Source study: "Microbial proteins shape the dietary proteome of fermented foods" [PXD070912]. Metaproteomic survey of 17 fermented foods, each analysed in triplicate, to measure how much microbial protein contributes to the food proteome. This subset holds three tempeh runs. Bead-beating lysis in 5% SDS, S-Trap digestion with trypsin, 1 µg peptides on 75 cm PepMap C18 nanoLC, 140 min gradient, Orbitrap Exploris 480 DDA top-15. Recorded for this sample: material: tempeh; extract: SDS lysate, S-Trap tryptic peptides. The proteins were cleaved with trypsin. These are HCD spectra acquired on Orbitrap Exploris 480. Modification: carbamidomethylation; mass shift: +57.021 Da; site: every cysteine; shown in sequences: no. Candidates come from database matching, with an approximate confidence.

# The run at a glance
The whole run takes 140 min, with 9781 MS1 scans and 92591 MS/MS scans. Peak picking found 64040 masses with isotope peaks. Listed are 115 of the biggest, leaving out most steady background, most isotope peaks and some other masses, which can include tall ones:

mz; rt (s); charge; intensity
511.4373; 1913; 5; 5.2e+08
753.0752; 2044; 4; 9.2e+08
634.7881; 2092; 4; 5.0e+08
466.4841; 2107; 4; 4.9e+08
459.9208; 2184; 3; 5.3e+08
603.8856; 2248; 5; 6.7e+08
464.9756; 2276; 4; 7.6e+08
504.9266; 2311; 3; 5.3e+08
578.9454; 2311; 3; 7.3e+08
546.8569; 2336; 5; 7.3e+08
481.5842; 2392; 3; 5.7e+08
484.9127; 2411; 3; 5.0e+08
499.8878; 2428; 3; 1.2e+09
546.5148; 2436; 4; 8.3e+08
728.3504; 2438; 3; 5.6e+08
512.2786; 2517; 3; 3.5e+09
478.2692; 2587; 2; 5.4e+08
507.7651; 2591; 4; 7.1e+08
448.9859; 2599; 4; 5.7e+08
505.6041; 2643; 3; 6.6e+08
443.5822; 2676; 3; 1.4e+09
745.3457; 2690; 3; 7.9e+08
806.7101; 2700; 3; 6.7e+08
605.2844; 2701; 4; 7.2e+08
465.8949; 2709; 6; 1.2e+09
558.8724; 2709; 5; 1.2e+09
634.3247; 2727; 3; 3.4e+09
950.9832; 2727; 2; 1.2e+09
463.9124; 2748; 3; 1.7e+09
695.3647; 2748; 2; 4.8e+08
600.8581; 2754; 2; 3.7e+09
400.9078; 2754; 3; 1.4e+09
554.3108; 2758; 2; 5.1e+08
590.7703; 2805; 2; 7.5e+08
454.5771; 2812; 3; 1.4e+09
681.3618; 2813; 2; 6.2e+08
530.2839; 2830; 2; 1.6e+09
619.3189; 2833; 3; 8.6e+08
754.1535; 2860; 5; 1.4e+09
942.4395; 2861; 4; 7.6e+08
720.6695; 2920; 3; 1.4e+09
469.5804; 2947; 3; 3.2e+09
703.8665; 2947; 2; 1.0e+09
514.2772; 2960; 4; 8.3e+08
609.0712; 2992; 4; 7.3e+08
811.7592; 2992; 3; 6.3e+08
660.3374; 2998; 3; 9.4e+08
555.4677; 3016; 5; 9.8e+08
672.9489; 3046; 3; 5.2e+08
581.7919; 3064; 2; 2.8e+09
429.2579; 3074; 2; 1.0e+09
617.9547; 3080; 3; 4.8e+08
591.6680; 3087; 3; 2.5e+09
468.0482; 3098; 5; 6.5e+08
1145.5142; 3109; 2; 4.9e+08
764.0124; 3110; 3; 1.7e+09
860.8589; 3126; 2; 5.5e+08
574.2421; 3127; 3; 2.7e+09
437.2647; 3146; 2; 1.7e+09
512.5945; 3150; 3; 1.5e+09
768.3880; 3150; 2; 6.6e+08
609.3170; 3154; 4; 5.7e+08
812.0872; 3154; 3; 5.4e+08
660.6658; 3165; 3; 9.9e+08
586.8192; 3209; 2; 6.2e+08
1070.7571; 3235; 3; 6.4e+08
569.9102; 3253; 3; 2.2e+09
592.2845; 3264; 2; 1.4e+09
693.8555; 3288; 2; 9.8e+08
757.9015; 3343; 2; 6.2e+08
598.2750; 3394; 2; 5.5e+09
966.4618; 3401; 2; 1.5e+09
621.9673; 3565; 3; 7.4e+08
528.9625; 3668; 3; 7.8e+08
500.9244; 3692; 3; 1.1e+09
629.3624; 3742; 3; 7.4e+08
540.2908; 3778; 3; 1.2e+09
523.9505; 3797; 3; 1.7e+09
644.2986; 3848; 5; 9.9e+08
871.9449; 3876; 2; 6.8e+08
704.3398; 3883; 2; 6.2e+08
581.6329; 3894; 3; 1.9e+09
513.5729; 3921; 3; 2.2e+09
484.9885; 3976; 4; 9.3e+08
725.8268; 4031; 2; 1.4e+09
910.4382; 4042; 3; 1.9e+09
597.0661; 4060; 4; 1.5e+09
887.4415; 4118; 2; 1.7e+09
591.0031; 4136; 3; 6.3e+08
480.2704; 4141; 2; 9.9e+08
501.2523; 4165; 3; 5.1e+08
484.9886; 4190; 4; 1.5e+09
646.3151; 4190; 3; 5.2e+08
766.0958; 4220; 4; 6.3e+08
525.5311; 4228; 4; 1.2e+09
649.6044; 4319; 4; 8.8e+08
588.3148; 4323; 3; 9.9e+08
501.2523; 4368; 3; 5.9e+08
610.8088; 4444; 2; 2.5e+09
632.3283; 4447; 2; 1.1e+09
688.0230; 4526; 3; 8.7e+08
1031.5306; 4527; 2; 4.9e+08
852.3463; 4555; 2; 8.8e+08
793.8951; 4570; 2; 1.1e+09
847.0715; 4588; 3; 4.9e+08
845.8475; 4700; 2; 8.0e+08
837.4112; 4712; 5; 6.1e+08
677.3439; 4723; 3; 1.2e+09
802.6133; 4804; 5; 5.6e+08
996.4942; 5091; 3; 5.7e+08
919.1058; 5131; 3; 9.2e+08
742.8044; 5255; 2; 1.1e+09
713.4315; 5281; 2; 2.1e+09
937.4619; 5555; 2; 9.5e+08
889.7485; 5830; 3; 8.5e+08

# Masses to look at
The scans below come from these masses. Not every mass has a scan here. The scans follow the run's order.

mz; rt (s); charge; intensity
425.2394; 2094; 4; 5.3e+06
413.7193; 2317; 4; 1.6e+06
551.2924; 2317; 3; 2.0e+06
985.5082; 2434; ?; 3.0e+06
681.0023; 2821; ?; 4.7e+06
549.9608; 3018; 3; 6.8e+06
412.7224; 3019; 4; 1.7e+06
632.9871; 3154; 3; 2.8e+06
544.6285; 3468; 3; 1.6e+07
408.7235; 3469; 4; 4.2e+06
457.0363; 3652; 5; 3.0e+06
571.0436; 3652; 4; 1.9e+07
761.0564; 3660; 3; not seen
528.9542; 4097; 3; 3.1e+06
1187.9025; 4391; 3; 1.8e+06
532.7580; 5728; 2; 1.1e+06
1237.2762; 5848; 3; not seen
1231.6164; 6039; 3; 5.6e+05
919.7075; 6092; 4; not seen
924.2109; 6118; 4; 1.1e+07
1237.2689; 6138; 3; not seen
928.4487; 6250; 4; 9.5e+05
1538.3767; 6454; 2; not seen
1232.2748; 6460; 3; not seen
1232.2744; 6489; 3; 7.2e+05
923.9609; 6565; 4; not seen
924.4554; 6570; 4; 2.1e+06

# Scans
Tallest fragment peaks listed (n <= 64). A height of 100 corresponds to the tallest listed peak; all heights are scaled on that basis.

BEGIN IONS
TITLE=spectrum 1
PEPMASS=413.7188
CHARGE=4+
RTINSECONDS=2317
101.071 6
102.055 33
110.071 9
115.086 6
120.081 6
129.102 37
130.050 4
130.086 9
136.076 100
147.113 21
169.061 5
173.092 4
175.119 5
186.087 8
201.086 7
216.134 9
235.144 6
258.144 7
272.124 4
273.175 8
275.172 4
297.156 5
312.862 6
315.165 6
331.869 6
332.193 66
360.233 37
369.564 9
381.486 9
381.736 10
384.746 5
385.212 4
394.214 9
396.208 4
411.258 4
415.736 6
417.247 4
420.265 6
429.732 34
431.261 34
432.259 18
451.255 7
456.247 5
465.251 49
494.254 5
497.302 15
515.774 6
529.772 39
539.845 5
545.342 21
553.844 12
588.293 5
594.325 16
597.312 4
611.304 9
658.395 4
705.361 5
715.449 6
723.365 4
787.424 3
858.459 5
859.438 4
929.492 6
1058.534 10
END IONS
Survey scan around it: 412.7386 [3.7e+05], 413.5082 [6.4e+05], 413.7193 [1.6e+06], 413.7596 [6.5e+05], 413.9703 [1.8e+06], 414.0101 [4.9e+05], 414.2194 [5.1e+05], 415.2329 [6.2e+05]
First choice: AKHHLAEAAEYVGQK 99%
Ions assigned: {"101.071": "imm Q", "102.055": "imm E", "110.071": "imm H", "129.102": "y1-H2O", "130.086": "y1-NH3", "136.076": "imm Y", "147.113": "y1", "173.092": "int(AE-CO)", "186.087": "int(GQ)", "201.086": "int(AE)", "216.134": "y4++", "258.144": "y2-NH3", "272.124": "int(AEA)", "275.172": "y2", "315.165": "y3-NH3", "332.193": "y3", "385.212": "b7-H2O++", "394.214": "b7++", "429.732": "b8++", "431.261": "y4", "456.247": "b4-H2O", "465.251": "b9++", "529.772": "b10++", "594.325": "y5", "611.304": "b11++", "705.361": "y6-H2O", "723.365": "y6", "787.424": "b7", "858.459": "b8", "929.492": "b9", "1058.534": "b10"}

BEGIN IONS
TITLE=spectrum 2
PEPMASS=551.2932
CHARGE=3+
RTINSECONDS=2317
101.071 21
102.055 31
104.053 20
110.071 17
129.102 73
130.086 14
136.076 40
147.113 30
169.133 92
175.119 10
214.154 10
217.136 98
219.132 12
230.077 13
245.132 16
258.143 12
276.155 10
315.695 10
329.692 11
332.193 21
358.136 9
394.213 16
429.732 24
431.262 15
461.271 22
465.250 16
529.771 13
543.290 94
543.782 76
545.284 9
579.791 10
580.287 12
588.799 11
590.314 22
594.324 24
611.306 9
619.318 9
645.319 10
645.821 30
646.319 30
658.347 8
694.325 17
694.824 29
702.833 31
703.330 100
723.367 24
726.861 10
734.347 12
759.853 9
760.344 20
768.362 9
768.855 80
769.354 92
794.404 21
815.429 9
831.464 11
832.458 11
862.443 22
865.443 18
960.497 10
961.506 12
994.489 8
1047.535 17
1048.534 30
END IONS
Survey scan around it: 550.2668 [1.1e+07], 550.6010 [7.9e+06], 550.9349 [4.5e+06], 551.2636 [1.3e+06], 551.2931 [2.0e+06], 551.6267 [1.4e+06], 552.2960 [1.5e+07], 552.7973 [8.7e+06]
Same neutral mass as scan 1, at another charge and at about the same time. Recurring here: scan 1's b9++, b10++, b11++, y1, y3, y4, y5 and y6.
First choice: AKHHLAEAAEYVGQK 99%
Ions assigned: {"101.071": "imm Q", "102.055": "imm E", "110.071": "imm H", "129.102": "y1-H2O", "130.086": "y1-NH3", "136.076": "imm Y", "147.113": "y1", "258.143": "y2-NH3", "329.692": "b6++", "332.193": "y3", "394.213": "b7++", "429.732": "b8++", "431.262": "y4", "465.250": "b9++", "529.771": "b10++", "545.284": "prec-H2O+++", "594.324": "y5", "611.306": "b11++", "723.367": "y6", "726.861": "y13++", "794.404": "y7", "865.443": "y8", "994.489": "y9"}

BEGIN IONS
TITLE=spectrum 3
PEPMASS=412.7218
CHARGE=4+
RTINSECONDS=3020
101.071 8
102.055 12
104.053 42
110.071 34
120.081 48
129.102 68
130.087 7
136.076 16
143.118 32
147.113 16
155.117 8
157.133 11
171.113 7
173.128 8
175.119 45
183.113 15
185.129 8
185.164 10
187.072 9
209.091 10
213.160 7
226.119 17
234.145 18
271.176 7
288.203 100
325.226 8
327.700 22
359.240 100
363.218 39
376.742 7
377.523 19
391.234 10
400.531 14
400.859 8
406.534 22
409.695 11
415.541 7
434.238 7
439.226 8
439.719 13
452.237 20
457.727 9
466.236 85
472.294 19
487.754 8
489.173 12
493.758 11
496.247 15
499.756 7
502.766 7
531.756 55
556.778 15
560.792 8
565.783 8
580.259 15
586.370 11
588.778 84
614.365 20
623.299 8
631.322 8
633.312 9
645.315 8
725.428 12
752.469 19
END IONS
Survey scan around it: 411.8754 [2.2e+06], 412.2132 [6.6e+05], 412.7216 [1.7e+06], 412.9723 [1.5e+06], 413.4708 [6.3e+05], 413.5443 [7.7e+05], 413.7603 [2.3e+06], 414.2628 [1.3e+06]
First choice: KQM[Oxidation]ERELMNLAIR 95%
Ions assigned: {"101.071": "imm Q", "102.055": "imm E", "104.053": "imm M", "120.081": "b2-H2O++", "157.133": "int(LA-CO)", "175.119": "y1", "185.129": "int(LA)", "271.176": "y2-NH3", "288.203": "y2", "359.240": "y3", "409.695": "b6++", "457.727": "b7-NH3++", "466.236": "b7++", "531.756": "b8++", "580.259": "b9-NH3++", "586.370": "y5", "588.778": "b9++", "645.315": "b10++"}

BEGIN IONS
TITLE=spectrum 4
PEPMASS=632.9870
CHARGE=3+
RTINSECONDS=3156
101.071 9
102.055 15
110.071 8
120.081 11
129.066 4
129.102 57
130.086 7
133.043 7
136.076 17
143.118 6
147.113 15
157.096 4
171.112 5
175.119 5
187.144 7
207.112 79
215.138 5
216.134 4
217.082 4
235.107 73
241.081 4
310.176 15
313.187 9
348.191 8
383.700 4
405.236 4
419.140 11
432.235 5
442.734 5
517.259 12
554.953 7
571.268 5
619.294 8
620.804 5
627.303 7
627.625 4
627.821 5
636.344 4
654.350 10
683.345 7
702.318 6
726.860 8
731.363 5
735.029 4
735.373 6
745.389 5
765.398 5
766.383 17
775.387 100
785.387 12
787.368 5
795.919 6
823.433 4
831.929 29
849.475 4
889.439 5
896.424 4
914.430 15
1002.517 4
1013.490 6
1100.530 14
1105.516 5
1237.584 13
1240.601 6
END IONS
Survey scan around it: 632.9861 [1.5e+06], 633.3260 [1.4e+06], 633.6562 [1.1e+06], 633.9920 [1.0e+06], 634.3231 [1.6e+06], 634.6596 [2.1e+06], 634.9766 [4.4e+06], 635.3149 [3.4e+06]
First choice: SFLPSKHSVEMSSAVYK 99%
Ions assigned: {"102.055": "imm E", "110.071": "imm H", "120.081": "imm F", "129.102": "y1-H2O", "130.086": "y1-NH3", "136.076": "imm Y", "143.118": "int(AV-CO)", "147.113": "y1", "171.112": "int(AV)", "207.112": "a2", "216.134": "int(SK)", "235.107": "b2", "310.176": "y2", "313.187": "int(PSK)", "348.191": "b3", "442.734": "b8++", "517.259": "y14+++", "554.953": "y15+++", "619.294": "y11++", "636.344": "int(PSKHSV)", "654.350": "y6", "683.345": "y12++", "726.860": "y13++", "766.383": "y14-H2O++", "775.387": "y14++", "785.387": "y7", "831.929": "y15++", "896.424": "y8-H2O", "914.430": "y8", "1013.490": "y9", "1100.530": "y10", "1237.584": "y11"}

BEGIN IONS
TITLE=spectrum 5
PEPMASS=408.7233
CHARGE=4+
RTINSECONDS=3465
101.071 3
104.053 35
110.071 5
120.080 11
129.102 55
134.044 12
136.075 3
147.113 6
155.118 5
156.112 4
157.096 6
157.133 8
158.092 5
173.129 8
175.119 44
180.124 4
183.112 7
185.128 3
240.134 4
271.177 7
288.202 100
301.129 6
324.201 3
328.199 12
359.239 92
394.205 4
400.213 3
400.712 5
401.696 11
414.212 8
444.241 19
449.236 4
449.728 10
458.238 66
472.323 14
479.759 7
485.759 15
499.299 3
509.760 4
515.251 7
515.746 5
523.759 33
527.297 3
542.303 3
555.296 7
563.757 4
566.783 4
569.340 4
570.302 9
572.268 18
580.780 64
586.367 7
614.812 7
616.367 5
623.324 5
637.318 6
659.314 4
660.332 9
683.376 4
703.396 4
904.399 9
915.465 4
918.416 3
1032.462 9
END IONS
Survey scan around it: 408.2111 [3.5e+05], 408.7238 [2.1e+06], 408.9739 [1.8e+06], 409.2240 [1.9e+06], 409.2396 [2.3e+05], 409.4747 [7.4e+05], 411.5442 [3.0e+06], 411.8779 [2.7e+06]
Against scan 3, the neutral mass is about 15.99 Da lighter. Shared peaks include that scan's y1, y2, y3 and y5. Moved by the same mass, divided by the ion's charge: that scan's b6++ to 401.696, b7++ to 458.238, b8++ to 523.759, b9++ to 580.780, b10++ to 637.318.
First choice: KQMERELMNLAIR 99%
Ions assigned: {"101.071": "imm Q", "104.053": "imm M", "120.080": "b2-H2O++", "157.133": "int(LA-CO)", "158.092": "y1-NH3", "175.119": "y1", "180.124": "y3++", "185.128": "int(LA)", "240.134": "b2-NH3", "271.177": "y2-NH3", "288.202": "y2", "359.239": "y3", "401.696": "b6++", "449.236": "b7-H2O++", "449.728": "b7-NH3++", "458.238": "b7++", "472.323": "y4", "523.759": "b8++", "569.340": "y5-NH3", "572.268": "b9-NH3++", "580.780": "b9++", "586.367": "y5", "637.318": "b10++", "915.465": "b7"}

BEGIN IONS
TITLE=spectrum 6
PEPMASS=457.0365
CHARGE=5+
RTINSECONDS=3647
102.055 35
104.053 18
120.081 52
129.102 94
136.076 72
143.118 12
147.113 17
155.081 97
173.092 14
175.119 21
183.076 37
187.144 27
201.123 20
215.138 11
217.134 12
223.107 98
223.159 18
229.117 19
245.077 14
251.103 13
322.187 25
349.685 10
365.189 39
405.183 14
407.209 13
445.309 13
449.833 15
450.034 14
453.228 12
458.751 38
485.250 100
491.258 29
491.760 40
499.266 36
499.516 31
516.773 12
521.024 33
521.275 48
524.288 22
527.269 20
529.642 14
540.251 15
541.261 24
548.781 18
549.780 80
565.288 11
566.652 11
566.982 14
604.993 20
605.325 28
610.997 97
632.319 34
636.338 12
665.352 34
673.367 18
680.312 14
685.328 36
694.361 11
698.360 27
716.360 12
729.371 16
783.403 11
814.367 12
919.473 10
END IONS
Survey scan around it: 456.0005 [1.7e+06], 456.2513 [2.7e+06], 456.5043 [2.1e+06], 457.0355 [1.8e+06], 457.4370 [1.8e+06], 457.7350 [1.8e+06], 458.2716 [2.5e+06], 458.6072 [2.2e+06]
First choice: EASYDEIKNAIKEESEGKLK 90%
Ions assigned: {"102.055": "a1", "129.102": "y1-H2O", "136.076": "imm Y", "147.113": "y1", "173.092": "a2", "183.076": "b2-H2O", "223.159": "y4++", "322.187": "y6-H2O++", "445.309": "y4", "524.288": "y9++", "529.642": "y14+++", "610.997": "y16+++", "665.352": "y17+++", "673.367": "y12++", "694.361": "y18+++", "919.473": "y8"}

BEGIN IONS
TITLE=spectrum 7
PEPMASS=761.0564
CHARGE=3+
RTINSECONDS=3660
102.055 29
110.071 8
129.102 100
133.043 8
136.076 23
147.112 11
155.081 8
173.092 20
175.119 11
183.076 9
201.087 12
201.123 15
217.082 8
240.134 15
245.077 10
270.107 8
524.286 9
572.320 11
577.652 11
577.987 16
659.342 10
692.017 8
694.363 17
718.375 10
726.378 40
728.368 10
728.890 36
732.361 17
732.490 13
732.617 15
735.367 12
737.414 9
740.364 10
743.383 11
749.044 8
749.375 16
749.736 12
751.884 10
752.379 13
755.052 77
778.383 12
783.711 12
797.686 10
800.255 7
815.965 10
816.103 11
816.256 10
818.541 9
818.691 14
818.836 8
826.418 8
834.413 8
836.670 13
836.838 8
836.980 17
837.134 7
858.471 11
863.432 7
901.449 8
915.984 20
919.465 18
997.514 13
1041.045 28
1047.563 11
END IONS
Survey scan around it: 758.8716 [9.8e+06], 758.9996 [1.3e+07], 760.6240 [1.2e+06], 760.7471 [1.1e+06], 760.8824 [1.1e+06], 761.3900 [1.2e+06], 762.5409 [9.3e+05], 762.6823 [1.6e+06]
The same neutral mass as scan 6, at another charge and at about the same time. The peaks in common include that scan's y1, y8, y9++ and y18+++.
First choice: EASYDEIKNAIKEESEGKLK 90%
Ions assigned: {"102.055": "a1", "129.102": "y1-H2O", "136.076": "imm Y", "147.112": "y1", "173.092": "a2", "183.076": "b2-H2O", "201.087": "b2", "270.107": "b3-H2O", "524.286": "y9++", "572.320": "y10-NH3++", "694.363": "y18+++", "728.890": "y13-NH3++", "737.414": "y13++", "755.052": "prec-H2O+++", "858.471": "y15++", "901.449": "y8-H2O", "915.984": "y16++", "919.465": "y8", "997.514": "y17++", "1041.045": "y18++", "1047.563": "y9"}

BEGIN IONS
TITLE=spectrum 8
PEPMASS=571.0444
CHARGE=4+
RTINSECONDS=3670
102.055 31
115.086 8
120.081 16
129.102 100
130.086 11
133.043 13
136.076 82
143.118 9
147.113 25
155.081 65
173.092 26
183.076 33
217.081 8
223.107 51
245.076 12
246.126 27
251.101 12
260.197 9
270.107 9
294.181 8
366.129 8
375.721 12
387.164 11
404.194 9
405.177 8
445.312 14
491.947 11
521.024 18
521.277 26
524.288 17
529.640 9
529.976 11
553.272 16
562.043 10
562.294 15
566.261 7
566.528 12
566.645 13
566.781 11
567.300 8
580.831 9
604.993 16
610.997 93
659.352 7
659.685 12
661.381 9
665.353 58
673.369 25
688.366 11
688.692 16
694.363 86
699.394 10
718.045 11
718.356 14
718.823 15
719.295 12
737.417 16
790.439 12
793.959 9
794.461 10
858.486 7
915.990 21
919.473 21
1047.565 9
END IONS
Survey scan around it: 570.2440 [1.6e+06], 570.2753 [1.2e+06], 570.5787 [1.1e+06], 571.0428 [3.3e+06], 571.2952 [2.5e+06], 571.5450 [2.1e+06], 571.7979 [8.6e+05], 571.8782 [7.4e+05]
The same neutral mass as scan 7, in a different charge state and at about the same time. The peaks in common include that scan's y1, y8, y9, y9++, y13++, y15++, y16++ and y18+++.
First choice: EASYDEIKNAIKEESEGKLK 99%
Ions assigned: {"102.055": "a1", "129.102": "y1-H2O", "130.086": "y1-NH3", "136.076": "imm Y", "147.113": "y1", "173.092": "a2", "183.076": "b2-H2O", "217.081": "int(ES)", "223.107": "int(SY-CO)", "245.076": "int(DE)", "251.101": "int(SY)", "260.197": "y2", "270.107": "b3-H2O", "366.129": "int(SYD)", "445.312": "y4", "491.947": "y13+++", "521.024": "y18++++", "521.277": "y18++++ iso1", "524.288": "y9++", "529.640": "y14+++", "529.976": "y14+++ iso1", "566.781": "prec-NH3++++", "580.831": "y10++", "610.997": "y16+++", "661.381": "y6", "665.353": "y17+++", "673.369": "y12++", "694.363": "y18+++", "718.045": "y19+++", "737.417": "y13++", "790.439": "y7", "793.959": "y14++", "794.461": "y14++ iso1", "858.486": "y15++", "915.990": "y16++", "919.473": "y8", "1047.565": "y9"}

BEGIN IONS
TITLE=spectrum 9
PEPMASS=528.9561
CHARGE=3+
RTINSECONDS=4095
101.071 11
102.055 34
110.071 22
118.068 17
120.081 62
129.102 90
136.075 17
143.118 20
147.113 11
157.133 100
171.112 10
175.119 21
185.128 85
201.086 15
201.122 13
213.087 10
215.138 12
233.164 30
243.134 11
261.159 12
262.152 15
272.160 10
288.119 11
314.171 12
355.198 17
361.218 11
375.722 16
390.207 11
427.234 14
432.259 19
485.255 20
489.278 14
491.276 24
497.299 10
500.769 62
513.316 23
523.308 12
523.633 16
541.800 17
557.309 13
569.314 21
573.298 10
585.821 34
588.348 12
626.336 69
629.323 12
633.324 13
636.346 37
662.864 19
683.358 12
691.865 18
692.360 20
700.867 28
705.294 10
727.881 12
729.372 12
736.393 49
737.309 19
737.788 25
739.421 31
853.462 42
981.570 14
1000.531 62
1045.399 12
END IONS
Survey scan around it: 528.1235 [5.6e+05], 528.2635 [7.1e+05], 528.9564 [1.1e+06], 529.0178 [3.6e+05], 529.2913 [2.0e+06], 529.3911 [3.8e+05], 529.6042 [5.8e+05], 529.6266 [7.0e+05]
First choice: LAETGIFNLGHAVSR 99%
Ions assigned: {"102.055": "imm E", "110.071": "imm H", "120.081": "imm F", "143.118": "int(GI-CO)", "157.133": "a2", "171.112": "int(GI)", "175.119": "y1", "185.128": "b2", "201.086": "int(AE)", "233.164": "int(IF-CO)", "261.159": "int(IF)", "262.152": "y2", "272.160": "int(TGI)", "288.119": "int(ETG)", "314.171": "b3", "361.218": "y3", "427.234": "y8++", "432.259": "y4", "500.769": "y9++", "557.309": "y10++", "569.314": "y5", "585.821": "y11++", "626.336": "y6", "636.346": "y12++", "691.865": "y13-H2O++", "692.360": "y13-NH3++", "700.867": "y13++", "739.421": "y7", "853.462": "y8", "1000.531": "y9"}

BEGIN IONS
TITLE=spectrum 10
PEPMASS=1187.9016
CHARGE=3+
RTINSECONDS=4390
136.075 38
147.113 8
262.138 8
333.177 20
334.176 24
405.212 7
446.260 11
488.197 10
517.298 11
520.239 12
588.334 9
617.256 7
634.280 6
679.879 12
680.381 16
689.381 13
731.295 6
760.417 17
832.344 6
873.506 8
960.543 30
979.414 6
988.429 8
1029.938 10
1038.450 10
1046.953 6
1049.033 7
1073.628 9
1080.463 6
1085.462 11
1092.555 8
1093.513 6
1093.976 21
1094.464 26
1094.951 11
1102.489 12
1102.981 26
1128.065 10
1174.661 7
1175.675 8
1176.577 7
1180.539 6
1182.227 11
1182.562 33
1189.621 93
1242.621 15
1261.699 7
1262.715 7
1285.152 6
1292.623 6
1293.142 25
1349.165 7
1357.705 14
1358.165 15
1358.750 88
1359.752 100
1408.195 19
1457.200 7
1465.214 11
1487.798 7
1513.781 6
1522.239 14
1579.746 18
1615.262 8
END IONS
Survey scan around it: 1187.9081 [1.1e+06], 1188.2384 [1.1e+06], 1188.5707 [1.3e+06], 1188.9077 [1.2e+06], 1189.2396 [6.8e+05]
First choice: LGYADNNTETTQASHQENTQPSTISLATAAIADK 99%
Ions assigned: {"136.075": "imm Y", "147.113": "y1", "262.138": "y2", "333.177": "y3", "334.176": "b3", "405.212": "b4", "446.260": "y4", "517.298": "y5", "520.239": "b5", "588.334": "y6", "617.256": "b6-NH3", "634.280": "b6", "679.879": "y14++", "680.381": "y14++ iso1", "689.381": "y7", "731.295": "b7-NH3", "760.417": "y8", "832.344": "b8-NH3", "873.506": "y9", "960.543": "y10", "979.414": "b18-NH3++", "1029.938": "b19-NH3++", "1038.450": "b19++", "1073.628": "y11", "1093.976": "b20-NH3++", "1102.489": "b20++", "1102.981": "b20++ iso1", "1174.661": "y12", "1182.227": "prec-NH3+++", "1182.562": "prec-NH3+++ iso1", "1261.699": "y13", "1358.750": "y14", "1359.752": "y14 iso1", "1615.262": "b31++"}

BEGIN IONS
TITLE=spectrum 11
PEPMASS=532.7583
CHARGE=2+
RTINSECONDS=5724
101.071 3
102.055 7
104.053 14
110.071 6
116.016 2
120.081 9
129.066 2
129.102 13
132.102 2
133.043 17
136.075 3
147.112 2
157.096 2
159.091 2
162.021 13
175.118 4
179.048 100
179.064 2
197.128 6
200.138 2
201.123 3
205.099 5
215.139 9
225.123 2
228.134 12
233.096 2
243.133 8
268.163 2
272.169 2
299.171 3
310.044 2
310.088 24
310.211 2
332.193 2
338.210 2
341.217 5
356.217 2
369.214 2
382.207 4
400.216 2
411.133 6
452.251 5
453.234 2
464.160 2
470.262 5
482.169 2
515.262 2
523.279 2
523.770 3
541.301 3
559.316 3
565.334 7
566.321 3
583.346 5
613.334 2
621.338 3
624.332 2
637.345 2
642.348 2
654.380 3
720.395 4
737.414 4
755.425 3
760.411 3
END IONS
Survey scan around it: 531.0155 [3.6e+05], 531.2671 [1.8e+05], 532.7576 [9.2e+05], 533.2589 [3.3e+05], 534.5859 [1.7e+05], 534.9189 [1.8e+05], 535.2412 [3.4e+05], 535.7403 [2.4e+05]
First choice: ELINLATMC 99%
Ions assigned: {"102.055": "a1", "104.053": "imm M", "133.043": "imm C(cam)", "179.048": "y1", "200.138": "int(IN-CO)", "205.099": "int(TM-CO)", "215.139": "a2", "225.123": "b2-H2O", "228.134": "int(IN)", "233.096": "int(TM)", "243.133": "b2", "299.171": "int(NLA)", "310.088": "y2", "338.210": "b3-H2O", "341.217": "int(LIN)", "356.217": "b3", "400.216": "int(NLAT)", "411.133": "y3", "452.251": "b4-H2O", "453.234": "b4-NH3", "464.160": "y4-H2O", "470.262": "b4", "482.169": "y4", "565.334": "b5-H2O", "566.321": "b5-NH3", "583.346": "b5", "637.345": "b6-NH3", "654.380": "b6", "737.414": "b7-H2O", "755.425": "b7"}

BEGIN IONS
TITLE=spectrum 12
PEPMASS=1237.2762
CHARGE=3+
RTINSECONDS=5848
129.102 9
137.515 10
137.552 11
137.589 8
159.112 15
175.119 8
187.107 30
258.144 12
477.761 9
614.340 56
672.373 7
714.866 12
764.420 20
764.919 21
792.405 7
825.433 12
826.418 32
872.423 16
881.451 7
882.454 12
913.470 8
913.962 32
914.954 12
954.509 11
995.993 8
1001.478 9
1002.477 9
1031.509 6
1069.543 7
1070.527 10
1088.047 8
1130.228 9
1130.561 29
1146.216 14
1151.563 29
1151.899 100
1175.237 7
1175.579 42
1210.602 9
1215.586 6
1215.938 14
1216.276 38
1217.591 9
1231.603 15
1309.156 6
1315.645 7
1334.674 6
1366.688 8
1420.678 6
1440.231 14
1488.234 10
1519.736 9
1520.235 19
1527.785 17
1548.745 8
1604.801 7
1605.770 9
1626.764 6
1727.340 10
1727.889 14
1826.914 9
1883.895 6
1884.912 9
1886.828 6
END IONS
First choice: SVAPFGLCFNSNKINAYPSVDLVM[Oxidation]DKPN[Deamidated]GPVWR 90%
Ions assigned: {"159.112": "a2", "175.119": "y1", "187.107": "b2", "258.144": "b3", "477.761": "y8++", "614.340": "y5", "672.373": "b7", "714.866": "y12++", "826.418": "y7", "913.962": "y16++", "954.509": "y8", "1069.543": "y9", "1088.047": "y19++", "1151.563": "y30+++", "1151.899": "y30+++ iso1", "1175.237": "y31+++", "1215.938": "prec-CH4SO+++", "1216.276": "prec-CH4SO+++ iso1", "1231.603": "prec-NH3+++", "1309.156": "y23++", "1315.645": "y11", "1519.736": "y26++", "1520.235": "y26++ iso1", "1548.745": "b28++", "1604.801": "y28++", "1826.914": "y16", "1883.895": "b17", "1884.912": "b17 iso1"}

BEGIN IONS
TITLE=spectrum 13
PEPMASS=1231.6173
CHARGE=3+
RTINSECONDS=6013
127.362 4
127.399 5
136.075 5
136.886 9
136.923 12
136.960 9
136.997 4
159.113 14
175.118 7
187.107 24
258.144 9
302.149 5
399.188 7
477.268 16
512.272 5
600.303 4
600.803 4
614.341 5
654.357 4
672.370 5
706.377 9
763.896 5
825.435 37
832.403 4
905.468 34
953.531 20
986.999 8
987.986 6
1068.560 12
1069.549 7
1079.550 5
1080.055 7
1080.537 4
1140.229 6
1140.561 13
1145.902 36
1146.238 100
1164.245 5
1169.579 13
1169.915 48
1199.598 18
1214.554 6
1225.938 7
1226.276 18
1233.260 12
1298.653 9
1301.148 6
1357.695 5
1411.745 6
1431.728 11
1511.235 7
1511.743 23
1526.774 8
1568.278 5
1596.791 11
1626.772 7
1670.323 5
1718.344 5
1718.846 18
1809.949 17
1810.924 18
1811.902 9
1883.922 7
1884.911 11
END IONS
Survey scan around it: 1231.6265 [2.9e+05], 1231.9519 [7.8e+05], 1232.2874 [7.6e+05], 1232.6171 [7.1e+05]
Relative to scan 12, the neutral mass is about 16.98 Da lighter. Recurring here: scan 12's b2, b3, b7, b17, y1 and y5. Moved by the same mass, divided by the ion's charge: that scan's y11 to 1298.653, y12++ to 706.377, y16 to 1809.949, y16++ to 905.468, y19++ to 1079.550.
First choice: SVAPFGLCFNSNKINAYPSVDLVMDKPNGPVWR 99%
Ions assigned: {"136.075": "imm Y", "159.113": "a2", "175.118": "y1", "187.107": "b2", "258.144": "b3", "302.149": "int(PFG)", "399.188": "int(PSVD)", "477.268": "y8++", "512.272": "int(PSVDL)", "600.303": "y10++", "600.803": "y10++ iso1", "614.341": "y5", "654.357": "b7-H2O", "672.370": "b7", "706.377": "y12++", "763.896": "y13++", "825.435": "y7", "832.403": "b8", "905.468": "y16++", "953.531": "y8", "986.999": "y17++", "1068.560": "y9", "1079.550": "y19++", "1080.055": "y19++ iso1", "1145.902": "y30+++", "1146.238": "y30+++ iso1", "1169.579": "y31+++", "1169.915": "y31+++ iso1", "1199.598": "y10", "1225.938": "prec-NH3+++", "1226.276": "prec-NH3+++ iso1", "1298.653": "y11", "1357.695": "y24++", "1411.745": "y12", "1511.235": "y26++", "1511.743": "y26++ iso1", "1526.774": "y13", "1718.344": "y30++", "1718.846": "y30++ iso1", "1809.949": "y16", "1883.922": "b17", "1884.911": "b17 iso1"}

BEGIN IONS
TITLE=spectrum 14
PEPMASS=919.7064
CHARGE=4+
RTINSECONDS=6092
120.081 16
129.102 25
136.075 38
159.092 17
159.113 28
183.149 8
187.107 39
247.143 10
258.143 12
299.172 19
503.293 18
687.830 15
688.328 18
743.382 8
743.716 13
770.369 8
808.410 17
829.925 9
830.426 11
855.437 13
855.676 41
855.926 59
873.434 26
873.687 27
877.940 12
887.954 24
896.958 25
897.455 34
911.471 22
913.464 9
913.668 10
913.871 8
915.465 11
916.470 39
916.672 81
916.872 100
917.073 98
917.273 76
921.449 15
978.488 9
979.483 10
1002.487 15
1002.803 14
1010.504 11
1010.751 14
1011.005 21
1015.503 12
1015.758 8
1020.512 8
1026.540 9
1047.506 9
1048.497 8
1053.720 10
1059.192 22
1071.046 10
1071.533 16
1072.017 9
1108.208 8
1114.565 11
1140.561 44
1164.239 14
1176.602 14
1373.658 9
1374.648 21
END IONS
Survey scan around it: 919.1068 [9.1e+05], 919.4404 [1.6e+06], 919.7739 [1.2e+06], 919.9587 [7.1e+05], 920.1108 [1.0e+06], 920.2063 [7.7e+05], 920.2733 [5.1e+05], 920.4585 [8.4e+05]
First choice: SVAPFGLCFNSNKINAYPSVDLVMDKPN[Ammonia-loss]GPVWR 35%
Ions assigned: {"120.081": "imm F", "136.075": "imm Y", "159.092": "imm W", "159.113": "a2", "187.107": "b2", "258.143": "b3", "808.410": "y7", "887.954": "y16-H2O++", "896.958": "y16++", "897.455": "y16++ iso1", "978.488": "y17++", "979.483": "b9"}

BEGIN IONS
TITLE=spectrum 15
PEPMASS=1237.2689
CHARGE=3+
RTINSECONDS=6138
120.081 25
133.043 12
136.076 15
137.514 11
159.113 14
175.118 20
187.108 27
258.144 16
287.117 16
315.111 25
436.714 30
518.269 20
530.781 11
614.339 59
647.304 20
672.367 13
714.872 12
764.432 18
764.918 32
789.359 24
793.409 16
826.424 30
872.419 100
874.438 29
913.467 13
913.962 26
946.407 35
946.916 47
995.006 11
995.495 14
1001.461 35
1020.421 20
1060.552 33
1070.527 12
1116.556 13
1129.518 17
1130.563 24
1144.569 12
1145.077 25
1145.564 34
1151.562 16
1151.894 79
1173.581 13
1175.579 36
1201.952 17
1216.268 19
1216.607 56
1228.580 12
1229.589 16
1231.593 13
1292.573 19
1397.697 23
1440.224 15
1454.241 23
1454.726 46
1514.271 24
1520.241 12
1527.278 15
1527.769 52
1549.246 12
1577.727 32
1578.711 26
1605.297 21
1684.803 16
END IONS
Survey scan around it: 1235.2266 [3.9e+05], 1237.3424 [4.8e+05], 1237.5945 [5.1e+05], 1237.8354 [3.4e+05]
Same precursor as scan 12, but 5 min later. Shared peaks include scan 12's b3, b7, y1, y5, y7, y12++, y16++ and y30+++.
First choice: SVAPFGLCFNSNKINAYPSVDLVM[Oxidation]DKPN[Deamidated]GPVWR 85%
Ions assigned: {"120.081": "imm F", "133.043": "imm C(cam)", "136.076": "imm Y", "159.113": "a2", "175.118": "y1", "187.108": "b2", "258.144": "b3", "614.339": "y5", "672.367": "b7", "714.872": "y12++", "826.424": "y7", "913.962": "y16++", "995.495": "y17++", "1144.569": "y20++", "1145.077": "y20++ iso1", "1151.562": "y30+++", "1231.593": "prec-NH3+++"}

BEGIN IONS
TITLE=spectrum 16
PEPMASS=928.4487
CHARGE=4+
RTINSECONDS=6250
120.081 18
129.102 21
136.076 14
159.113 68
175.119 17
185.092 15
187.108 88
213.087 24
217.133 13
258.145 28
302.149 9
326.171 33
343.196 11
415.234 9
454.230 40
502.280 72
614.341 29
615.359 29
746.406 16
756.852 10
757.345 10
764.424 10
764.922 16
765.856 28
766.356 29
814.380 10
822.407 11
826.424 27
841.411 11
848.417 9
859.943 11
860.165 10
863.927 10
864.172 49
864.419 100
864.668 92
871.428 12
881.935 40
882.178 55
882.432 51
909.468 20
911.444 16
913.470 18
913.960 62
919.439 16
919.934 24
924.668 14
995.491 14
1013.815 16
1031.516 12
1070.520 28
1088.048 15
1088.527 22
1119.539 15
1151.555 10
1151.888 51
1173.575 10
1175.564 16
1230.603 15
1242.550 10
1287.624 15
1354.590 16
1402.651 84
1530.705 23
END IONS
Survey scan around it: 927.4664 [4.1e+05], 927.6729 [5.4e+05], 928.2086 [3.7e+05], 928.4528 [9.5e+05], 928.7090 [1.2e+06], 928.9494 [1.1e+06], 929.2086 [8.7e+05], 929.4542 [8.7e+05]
First choice: SVAPFGLCFNSNKIN[Deamidated]AYPSVDLVM[Oxidation]DKPN[Deamidated]GPVWR 45%; alternatively SVAPFGLCFNSN[Deamidated]KINAYPSVDLVM[Oxidation]DKPN[Deamidated]GPVWR 15%; alternatively SVAPFGLCFN[Deamidated]SNKINAYPSVDLVM[Oxidation]DKPN[Deamidated]GPVWR 15%; alternatively SVAPFGLCFNSNKINAYPSVDLVM[Oxidation]DKPN[Deamidated]GPVWR with an M+1 precursor 5%
Ions assigned (best match): {"120.081": "imm F", "136.076": "imm Y", "159.113": "a2", "175.119": "y1", "187.108": "b2", "258.145": "b3", "302.149": "int(PFG)", "415.234": "int(VAPF)", "614.341": "y5", "826.424": "y7", "864.172": "y30++++", "864.419": "y30++++ iso1", "864.668": "y30++++ iso2", "881.935": "y31++++", "911.444": "y24+++", "913.960": "y16++", "995.491": "y17++", "1013.815": "y26+++", "1070.520": "y28+++", "1088.527": "y19++", "1119.539": "y29+++", "1151.888": "y30+++", "1175.564": "y31+++"}

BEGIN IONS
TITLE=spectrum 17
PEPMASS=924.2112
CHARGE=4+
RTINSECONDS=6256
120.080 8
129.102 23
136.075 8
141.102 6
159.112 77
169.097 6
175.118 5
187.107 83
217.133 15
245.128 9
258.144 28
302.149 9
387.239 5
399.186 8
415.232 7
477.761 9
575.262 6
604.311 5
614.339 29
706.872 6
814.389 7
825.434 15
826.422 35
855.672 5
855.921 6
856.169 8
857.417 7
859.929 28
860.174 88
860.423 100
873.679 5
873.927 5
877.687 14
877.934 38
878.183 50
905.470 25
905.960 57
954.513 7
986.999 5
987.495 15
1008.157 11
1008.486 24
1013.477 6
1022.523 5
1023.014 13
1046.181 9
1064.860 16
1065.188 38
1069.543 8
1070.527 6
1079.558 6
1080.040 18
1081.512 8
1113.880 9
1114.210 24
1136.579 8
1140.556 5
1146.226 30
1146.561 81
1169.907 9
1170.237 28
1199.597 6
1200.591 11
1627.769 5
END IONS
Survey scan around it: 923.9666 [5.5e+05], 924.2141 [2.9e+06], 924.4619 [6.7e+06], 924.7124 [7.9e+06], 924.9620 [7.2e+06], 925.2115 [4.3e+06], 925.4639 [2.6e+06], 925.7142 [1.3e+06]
Relative to scan 13, this peptide measures about 0.99 Da heavier. The peaks in common include scan 13's b2, b3, y1 and y5. Shifted by that mass, divided by the ion's charge: scan 13's y7 to 826.422, y8 to 954.513, y8++ to 477.761, y9 to 1069.543, y10 to 1200.591.
First choice: SVAPFGLCFNSNKINAYPSVDLVMDKPN[Deamidated]GPVWR 98%
Ions assigned: {"120.080": "imm F", "136.075": "imm Y", "159.112": "a2", "169.097": "b2-H2O", "175.118": "y1", "187.107": "b2", "217.133": "int(PF-CO)", "245.128": "int(PF)", "258.144": "b3", "302.149": "int(PFG)", "399.186": "int(PSVD)", "415.232": "int(VAPF)", "477.761": "y8++", "575.262": "int(PFGLC)", "604.311": "y16+++", "614.339": "y5", "706.872": "y12++", "814.389": "b8-H2O", "826.422": "y7", "859.929": "y30++++", "860.174": "y30++++ iso1", "860.423": "y30++++ iso2", "877.687": "y31++++", "877.934": "y31++++ iso1", "878.183": "y31++++ iso2", "905.960": "y16++", "954.513": "y8", "987.495": "y17++", "1008.157": "y26+++", "1008.486": "y26+++ iso1", "1023.014": "y18++", "1064.860": "y28+++", "1065.188": "y28+++ iso1", "1069.543": "y9", "1080.040": "y19++", "1113.880": "y29+++", "1114.210": "y29+++ iso1", "1136.579": "y20++", "1146.226": "y30+++", "1146.561": "y30+++ iso1", "1169.907": "y31+++", "1170.237": "y31+++ iso1", "1200.591": "y10"}

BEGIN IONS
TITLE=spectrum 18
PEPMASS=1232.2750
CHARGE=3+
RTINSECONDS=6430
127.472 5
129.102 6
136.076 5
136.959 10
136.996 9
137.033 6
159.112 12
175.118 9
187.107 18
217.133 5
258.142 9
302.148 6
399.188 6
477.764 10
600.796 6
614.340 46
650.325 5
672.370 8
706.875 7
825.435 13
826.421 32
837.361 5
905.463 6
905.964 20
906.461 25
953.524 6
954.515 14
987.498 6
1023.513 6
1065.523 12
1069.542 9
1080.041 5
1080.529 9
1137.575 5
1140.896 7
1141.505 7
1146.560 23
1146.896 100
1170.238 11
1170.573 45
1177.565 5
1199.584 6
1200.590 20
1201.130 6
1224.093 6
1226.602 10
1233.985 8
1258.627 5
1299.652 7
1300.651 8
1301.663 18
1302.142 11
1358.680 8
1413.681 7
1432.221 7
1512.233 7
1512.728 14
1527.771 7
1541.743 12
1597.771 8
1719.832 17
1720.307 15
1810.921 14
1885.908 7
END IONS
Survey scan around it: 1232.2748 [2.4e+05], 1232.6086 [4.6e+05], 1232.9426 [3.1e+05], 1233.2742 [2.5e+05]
Against scan 17, the neutral mass is about 0.99 Da heavier. Shared peaks include scan 17's y7, y8, y8++, y9, y10, y12++, y16++ and y17++. Shifted by that mass, divided by the ion's charge: that scan's y19++ to 1080.529, y30+++ to 1146.560, y31+++ to 1170.238.
First choice: SVAPFGLCFNSNKIN[Deamidated]AYPSVDLVMDKPN[Deamidated]GPVWR 75%; alternatively SVAPFGLCFNSN[Deamidated]KINAYPSVDLVMDKPN[Deamidated]GPVWR 15%
Ions assigned (best match): {"136.076": "imm Y", "159.112": "a2", "175.118": "y1", "187.107": "b2", "258.142": "b3", "302.148": "int(PFG)", "399.188": "int(PSVD)", "477.764": "y8++", "600.796": "y10++", "614.340": "y5", "650.325": "y11++", "672.370": "b7", "706.875": "y12++", "826.421": "y7", "905.964": "y16++", "906.461": "y16++ iso1", "954.515": "y8", "987.498": "y17++", "1069.542": "y9", "1080.529": "y19++", "1146.560": "y30+++", "1170.238": "y31+++", "1170.573": "y31+++ iso1", "1200.590": "y10", "1201.130": "y21++", "1226.602": "prec-NH3+++", "1299.652": "y11", "1300.651": "y11 iso1", "1301.663": "y23++", "1358.680": "y24++", "1432.221": "y25++", "1512.233": "y26++", "1512.728": "y26++ iso1", "1527.771": "y13", "1810.921": "y16"}

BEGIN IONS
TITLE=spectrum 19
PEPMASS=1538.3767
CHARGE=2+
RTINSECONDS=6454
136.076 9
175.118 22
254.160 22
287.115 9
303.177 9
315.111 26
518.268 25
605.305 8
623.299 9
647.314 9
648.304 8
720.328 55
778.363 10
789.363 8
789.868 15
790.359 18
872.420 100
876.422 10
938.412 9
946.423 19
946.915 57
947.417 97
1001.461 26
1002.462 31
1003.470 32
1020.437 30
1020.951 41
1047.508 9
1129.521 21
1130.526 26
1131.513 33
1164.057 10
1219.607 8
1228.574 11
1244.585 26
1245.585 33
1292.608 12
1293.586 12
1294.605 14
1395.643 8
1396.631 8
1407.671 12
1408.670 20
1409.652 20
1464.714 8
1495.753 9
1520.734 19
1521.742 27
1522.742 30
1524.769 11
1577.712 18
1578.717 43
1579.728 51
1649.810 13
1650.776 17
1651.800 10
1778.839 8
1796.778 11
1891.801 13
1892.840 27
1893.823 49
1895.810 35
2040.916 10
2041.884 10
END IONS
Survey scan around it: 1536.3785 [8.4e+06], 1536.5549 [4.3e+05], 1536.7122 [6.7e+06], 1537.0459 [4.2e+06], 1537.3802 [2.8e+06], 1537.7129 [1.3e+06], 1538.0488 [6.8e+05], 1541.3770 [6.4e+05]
First choice: unknown

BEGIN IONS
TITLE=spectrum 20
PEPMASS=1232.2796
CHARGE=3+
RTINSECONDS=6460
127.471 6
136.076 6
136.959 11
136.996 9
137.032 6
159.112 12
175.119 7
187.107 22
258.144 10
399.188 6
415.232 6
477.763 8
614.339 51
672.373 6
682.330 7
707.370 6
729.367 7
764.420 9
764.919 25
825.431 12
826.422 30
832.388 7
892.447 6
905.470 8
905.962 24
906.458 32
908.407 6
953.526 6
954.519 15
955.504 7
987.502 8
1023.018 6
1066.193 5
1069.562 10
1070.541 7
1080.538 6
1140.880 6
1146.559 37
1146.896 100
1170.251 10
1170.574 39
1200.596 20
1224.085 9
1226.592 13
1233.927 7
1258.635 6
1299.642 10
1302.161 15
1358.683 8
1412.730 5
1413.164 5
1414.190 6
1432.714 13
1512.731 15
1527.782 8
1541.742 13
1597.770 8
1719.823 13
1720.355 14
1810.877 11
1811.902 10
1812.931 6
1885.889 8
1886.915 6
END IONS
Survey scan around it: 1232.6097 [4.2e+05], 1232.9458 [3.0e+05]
Against scan 17, the neutral mass is about 1.00 Da heavier. The peaks in common include that scan's y7, y8, y8++, y9, y10, y16++, y17++ and y18++. Shifted by that mass, divided by the ion's charge: scan 17's y19++ to 1080.538, y30+++ to 1146.559.
First choice: SVAPFGLCFNSNKIN[Deamidated]AYPSVDLVMDKPN[Deamidated]GPVWR 50%; alternatively SVAPFGLCFNSNKINAYPSVDLVMDKPN[Deamidated]GPVWR with an M+1 precursor 30%; alternatively SVAPFGLCFNSN[Deamidated]KINAYPSVDLVMDKPN[Deamidated]GPVWR 10%; alternatively SVAPFGLCFN[Deamidated]SNKINAYPSVDLVMDKPN[Deamidated]GPVWR 5%
Ions assigned (best match): {"136.076": "imm Y", "159.112": "a2", "175.119": "y1", "187.107": "b2", "258.144": "b3", "399.188": "int(PSVD)", "415.232": "int(VAPF)", "477.763": "y8++", "614.339": "y5", "672.373": "b7", "729.367": "y6", "826.422": "y7", "832.388": "b8", "905.962": "y16++", "906.458": "y16++ iso1", "954.519": "y8", "987.502": "y17++", "1023.018": "y18++", "1069.562": "y9", "1080.538": "y19++", "1146.559": "y30+++", "1146.896": "y30+++ iso1", "1200.596": "y10", "1226.592": "prec-NH3+++", "1299.642": "y11", "1358.683": "y24++", "1412.730": "y12", "1527.782": "y13"}

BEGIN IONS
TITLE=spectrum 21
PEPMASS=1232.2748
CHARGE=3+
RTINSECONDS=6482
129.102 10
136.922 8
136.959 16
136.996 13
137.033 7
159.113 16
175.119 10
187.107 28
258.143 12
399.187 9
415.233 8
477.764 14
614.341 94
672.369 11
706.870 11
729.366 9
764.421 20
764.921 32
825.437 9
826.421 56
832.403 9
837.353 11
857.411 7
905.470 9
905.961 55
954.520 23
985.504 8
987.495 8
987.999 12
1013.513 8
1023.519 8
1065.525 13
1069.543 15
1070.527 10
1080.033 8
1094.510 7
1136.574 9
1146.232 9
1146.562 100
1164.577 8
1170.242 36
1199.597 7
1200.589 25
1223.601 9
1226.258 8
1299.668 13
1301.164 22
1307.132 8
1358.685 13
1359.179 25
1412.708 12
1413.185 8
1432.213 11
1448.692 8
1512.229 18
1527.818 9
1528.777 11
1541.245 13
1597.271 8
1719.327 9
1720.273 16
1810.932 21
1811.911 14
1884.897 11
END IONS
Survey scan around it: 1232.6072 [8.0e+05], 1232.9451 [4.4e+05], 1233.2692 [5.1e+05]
Compared with scan 17, this peptide measures about 0.99 Da heavier. Recurring here: scan 17's y8++, y9, y10, y12++, y16++, y17++, y19++ and y20++. Moved by the same mass, divided by the ion's charge: that scan's y30+++ to 1146.562, y31+++ to 1170.242.
First choice: SVAPFGLCFN[Deamidated]SNKINAYPSVDLVMDKPN[Deamidated]GPVWR 98%
Ions assigned: {"159.113": "a2", "175.119": "y1", "187.107": "b2", "258.143": "b3", "399.187": "int(PSVD)", "415.233": "int(VAPF)", "477.764": "y8++", "614.341": "y5", "672.369": "b7", "706.870": "y12++", "729.366": "y6", "826.421": "y7", "832.403": "b8", "905.961": "y16++", "954.520": "y8", "987.495": "y17++", "987.999": "y17++ iso1", "1069.543": "y9", "1080.033": "y19++", "1094.510": "b10", "1136.574": "y20++", "1146.562": "y30+++", "1170.242": "y31+++", "1200.589": "y10", "1226.258": "prec-H2O+++", "1299.668": "y11", "1301.164": "y23++", "1358.685": "y24++", "1359.179": "y24++ iso1", "1432.213": "y25++", "1512.229": "y26++", "1541.245": "b28++", "1597.271": "y28++", "1719.327": "y30++", "1810.932": "y16", "1884.897": "b17"}

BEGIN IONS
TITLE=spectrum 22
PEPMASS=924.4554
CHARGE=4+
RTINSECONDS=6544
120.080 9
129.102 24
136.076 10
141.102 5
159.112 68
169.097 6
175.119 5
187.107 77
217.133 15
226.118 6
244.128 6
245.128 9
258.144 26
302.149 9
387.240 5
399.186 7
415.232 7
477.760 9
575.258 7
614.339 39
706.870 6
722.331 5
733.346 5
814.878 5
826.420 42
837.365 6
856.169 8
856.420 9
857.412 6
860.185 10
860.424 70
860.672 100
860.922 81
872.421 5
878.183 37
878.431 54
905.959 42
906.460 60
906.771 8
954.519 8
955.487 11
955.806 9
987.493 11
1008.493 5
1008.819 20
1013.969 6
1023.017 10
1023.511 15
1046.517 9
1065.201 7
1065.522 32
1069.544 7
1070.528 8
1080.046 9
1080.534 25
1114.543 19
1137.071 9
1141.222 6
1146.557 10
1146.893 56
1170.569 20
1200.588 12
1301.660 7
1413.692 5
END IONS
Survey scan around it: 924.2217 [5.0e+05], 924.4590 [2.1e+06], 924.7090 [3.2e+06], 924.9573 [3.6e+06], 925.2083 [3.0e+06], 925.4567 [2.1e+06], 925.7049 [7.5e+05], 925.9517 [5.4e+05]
The same neutral mass as scan 21, in a different charge state. A modification may sit on another residue here, which would move the fragments between the two sites. Shared peaks include that scan's y8, y8++, y9, y10, y12++, y16++, y17++ and y30+++.
First choice: SVAPFGLCFNSNKIN[Deamidated]AYPSVDLVMDKPN[Deamidated]GPVWR 70%
Ions assigned: {"120.080": "imm F", "136.076": "imm Y", "159.112": "a2", "169.097": "b2-H2O", "175.119": "y1", "187.107": "b2", "258.144": "b3", "302.149": "int(PFG)", "399.186": "int(PSVD)", "415.232": "int(VAPF)", "477.760": "y8++", "614.339": "y5", "706.870": "y12++", "722.331": "int(PFGLCF)", "826.420": "y7", "905.959": "y16++", "906.460": "y16++ iso1", "954.519": "y8", "987.493": "y17++", "1008.493": "y26+++", "1023.017": "y18++", "1023.511": "y18++ iso1", "1065.201": "y28+++", "1069.544": "y9", "1080.534": "y19++", "1137.071": "y20++", "1146.557": "y30+++", "1200.588": "y10", "1301.660": "y23++"}

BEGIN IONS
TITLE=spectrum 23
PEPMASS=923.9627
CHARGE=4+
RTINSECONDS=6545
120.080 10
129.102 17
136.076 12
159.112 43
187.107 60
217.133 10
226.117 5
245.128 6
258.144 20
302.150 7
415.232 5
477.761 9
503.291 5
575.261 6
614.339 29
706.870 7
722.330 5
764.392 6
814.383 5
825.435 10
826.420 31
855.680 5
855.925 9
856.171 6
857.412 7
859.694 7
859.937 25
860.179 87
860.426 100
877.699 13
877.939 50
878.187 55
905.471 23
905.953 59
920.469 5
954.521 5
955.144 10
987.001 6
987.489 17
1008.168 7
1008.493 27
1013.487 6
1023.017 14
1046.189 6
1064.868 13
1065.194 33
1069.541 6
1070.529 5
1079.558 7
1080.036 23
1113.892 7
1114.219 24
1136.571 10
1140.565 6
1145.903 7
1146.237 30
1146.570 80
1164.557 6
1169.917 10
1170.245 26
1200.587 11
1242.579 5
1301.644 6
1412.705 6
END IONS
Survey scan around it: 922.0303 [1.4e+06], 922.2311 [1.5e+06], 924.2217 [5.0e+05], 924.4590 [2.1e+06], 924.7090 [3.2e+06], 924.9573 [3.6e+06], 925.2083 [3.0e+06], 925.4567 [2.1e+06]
Same neutral mass as scan 13, at another charge, but 9 min later. Shared peaks include scan 13's b2, b3, y5, y7, y16++, y17++ and y30+++.
First choice: SVAPFGLCFNSNKINAYPSVDLVMDKPNGPVWR 90%
Ions assigned: {"120.080": "imm F", "136.076": "imm Y", "159.112": "a2", "187.107": "b2", "258.144": "b3", "302.150": "int(PFG)", "415.232": "int(VAPF)", "575.261": "int(PFGLC)", "614.339": "y5", "722.330": "int(PFGLCF)", "814.383": "b8-H2O", "825.435": "y7", "905.471": "y16++", "987.001": "y17++", "1046.189": "b29+++", "1070.529": "y19-H2O++", "1145.903": "y30+++"}

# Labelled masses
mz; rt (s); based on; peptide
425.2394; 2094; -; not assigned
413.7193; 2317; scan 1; AKHHLAEAAEYVGQK
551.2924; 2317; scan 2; AKHHLAEAAEYVGQK
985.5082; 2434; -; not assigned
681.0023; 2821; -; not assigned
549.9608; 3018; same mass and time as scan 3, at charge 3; KQM[Oxidation]ERELMNLAIR
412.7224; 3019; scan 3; KQM[Oxidation]ERELMNLAIR
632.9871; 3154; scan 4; SFLPSKHSVEMSSAVYK
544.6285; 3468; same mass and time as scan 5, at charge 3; KQMERELMNLAIR
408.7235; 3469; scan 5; KQMERELMNLAIR
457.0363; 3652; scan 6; EASYDEIKNAIKEESEGKLK
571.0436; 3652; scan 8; EASYDEIKNAIKEESEGKLK
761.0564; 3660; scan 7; EASYDEIKNAIKEESEGKLK
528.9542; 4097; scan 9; LAETGIFNLGHAVSR
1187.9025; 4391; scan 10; LGYADNNTETTQASHQENTQPSTISLATAAIADK
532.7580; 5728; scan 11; ELINLATMC
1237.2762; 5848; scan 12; SVAPFGLCFNSNKINAYPSVDLVM[Oxidation]DKPN[Deamidated]GPVWR
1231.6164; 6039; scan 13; SVAPFGLCFNSNKINAYPSVDLVMDKPNGPVWR
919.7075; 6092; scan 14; SVAPFGLCFNSNKINAYPSVDLVMDKPN[Ammonia-loss]GPVWR (only a guess)
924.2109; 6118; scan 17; SVAPFGLCFNSNKINAYPSVDLVMDKPN[Deamidated]GPVWR
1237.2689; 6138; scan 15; SVAPFGLCFNSNKINAYPSVDLVM[Oxidation]DKPN[Deamidated]GPVWR
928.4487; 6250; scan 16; SVAPFGLCFNSNKIN[Deamidated]AYPSVDLVM[Oxidation]DKPN[Deamidated]GPVWR (modification uncertain)
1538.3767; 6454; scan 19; not assigned
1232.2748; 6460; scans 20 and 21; SVAPFGLCFN[Deamidated]SNKINAYPSVDLVMDKPN[Deamidated]GPVWR
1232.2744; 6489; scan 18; SVAPFGLCFNSNKIN[Deamidated]AYPSVDLVMDKPN[Deamidated]GPVWR (site uncertain)
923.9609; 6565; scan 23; SVAPFGLCFNSNKINAYPSVDLVMDKPNGPVWR
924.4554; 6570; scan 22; SVAPFGLCFNSNKIN[Deamidated]AYPSVDLVMDKPN[Deamidated]GPVWR (uncertain)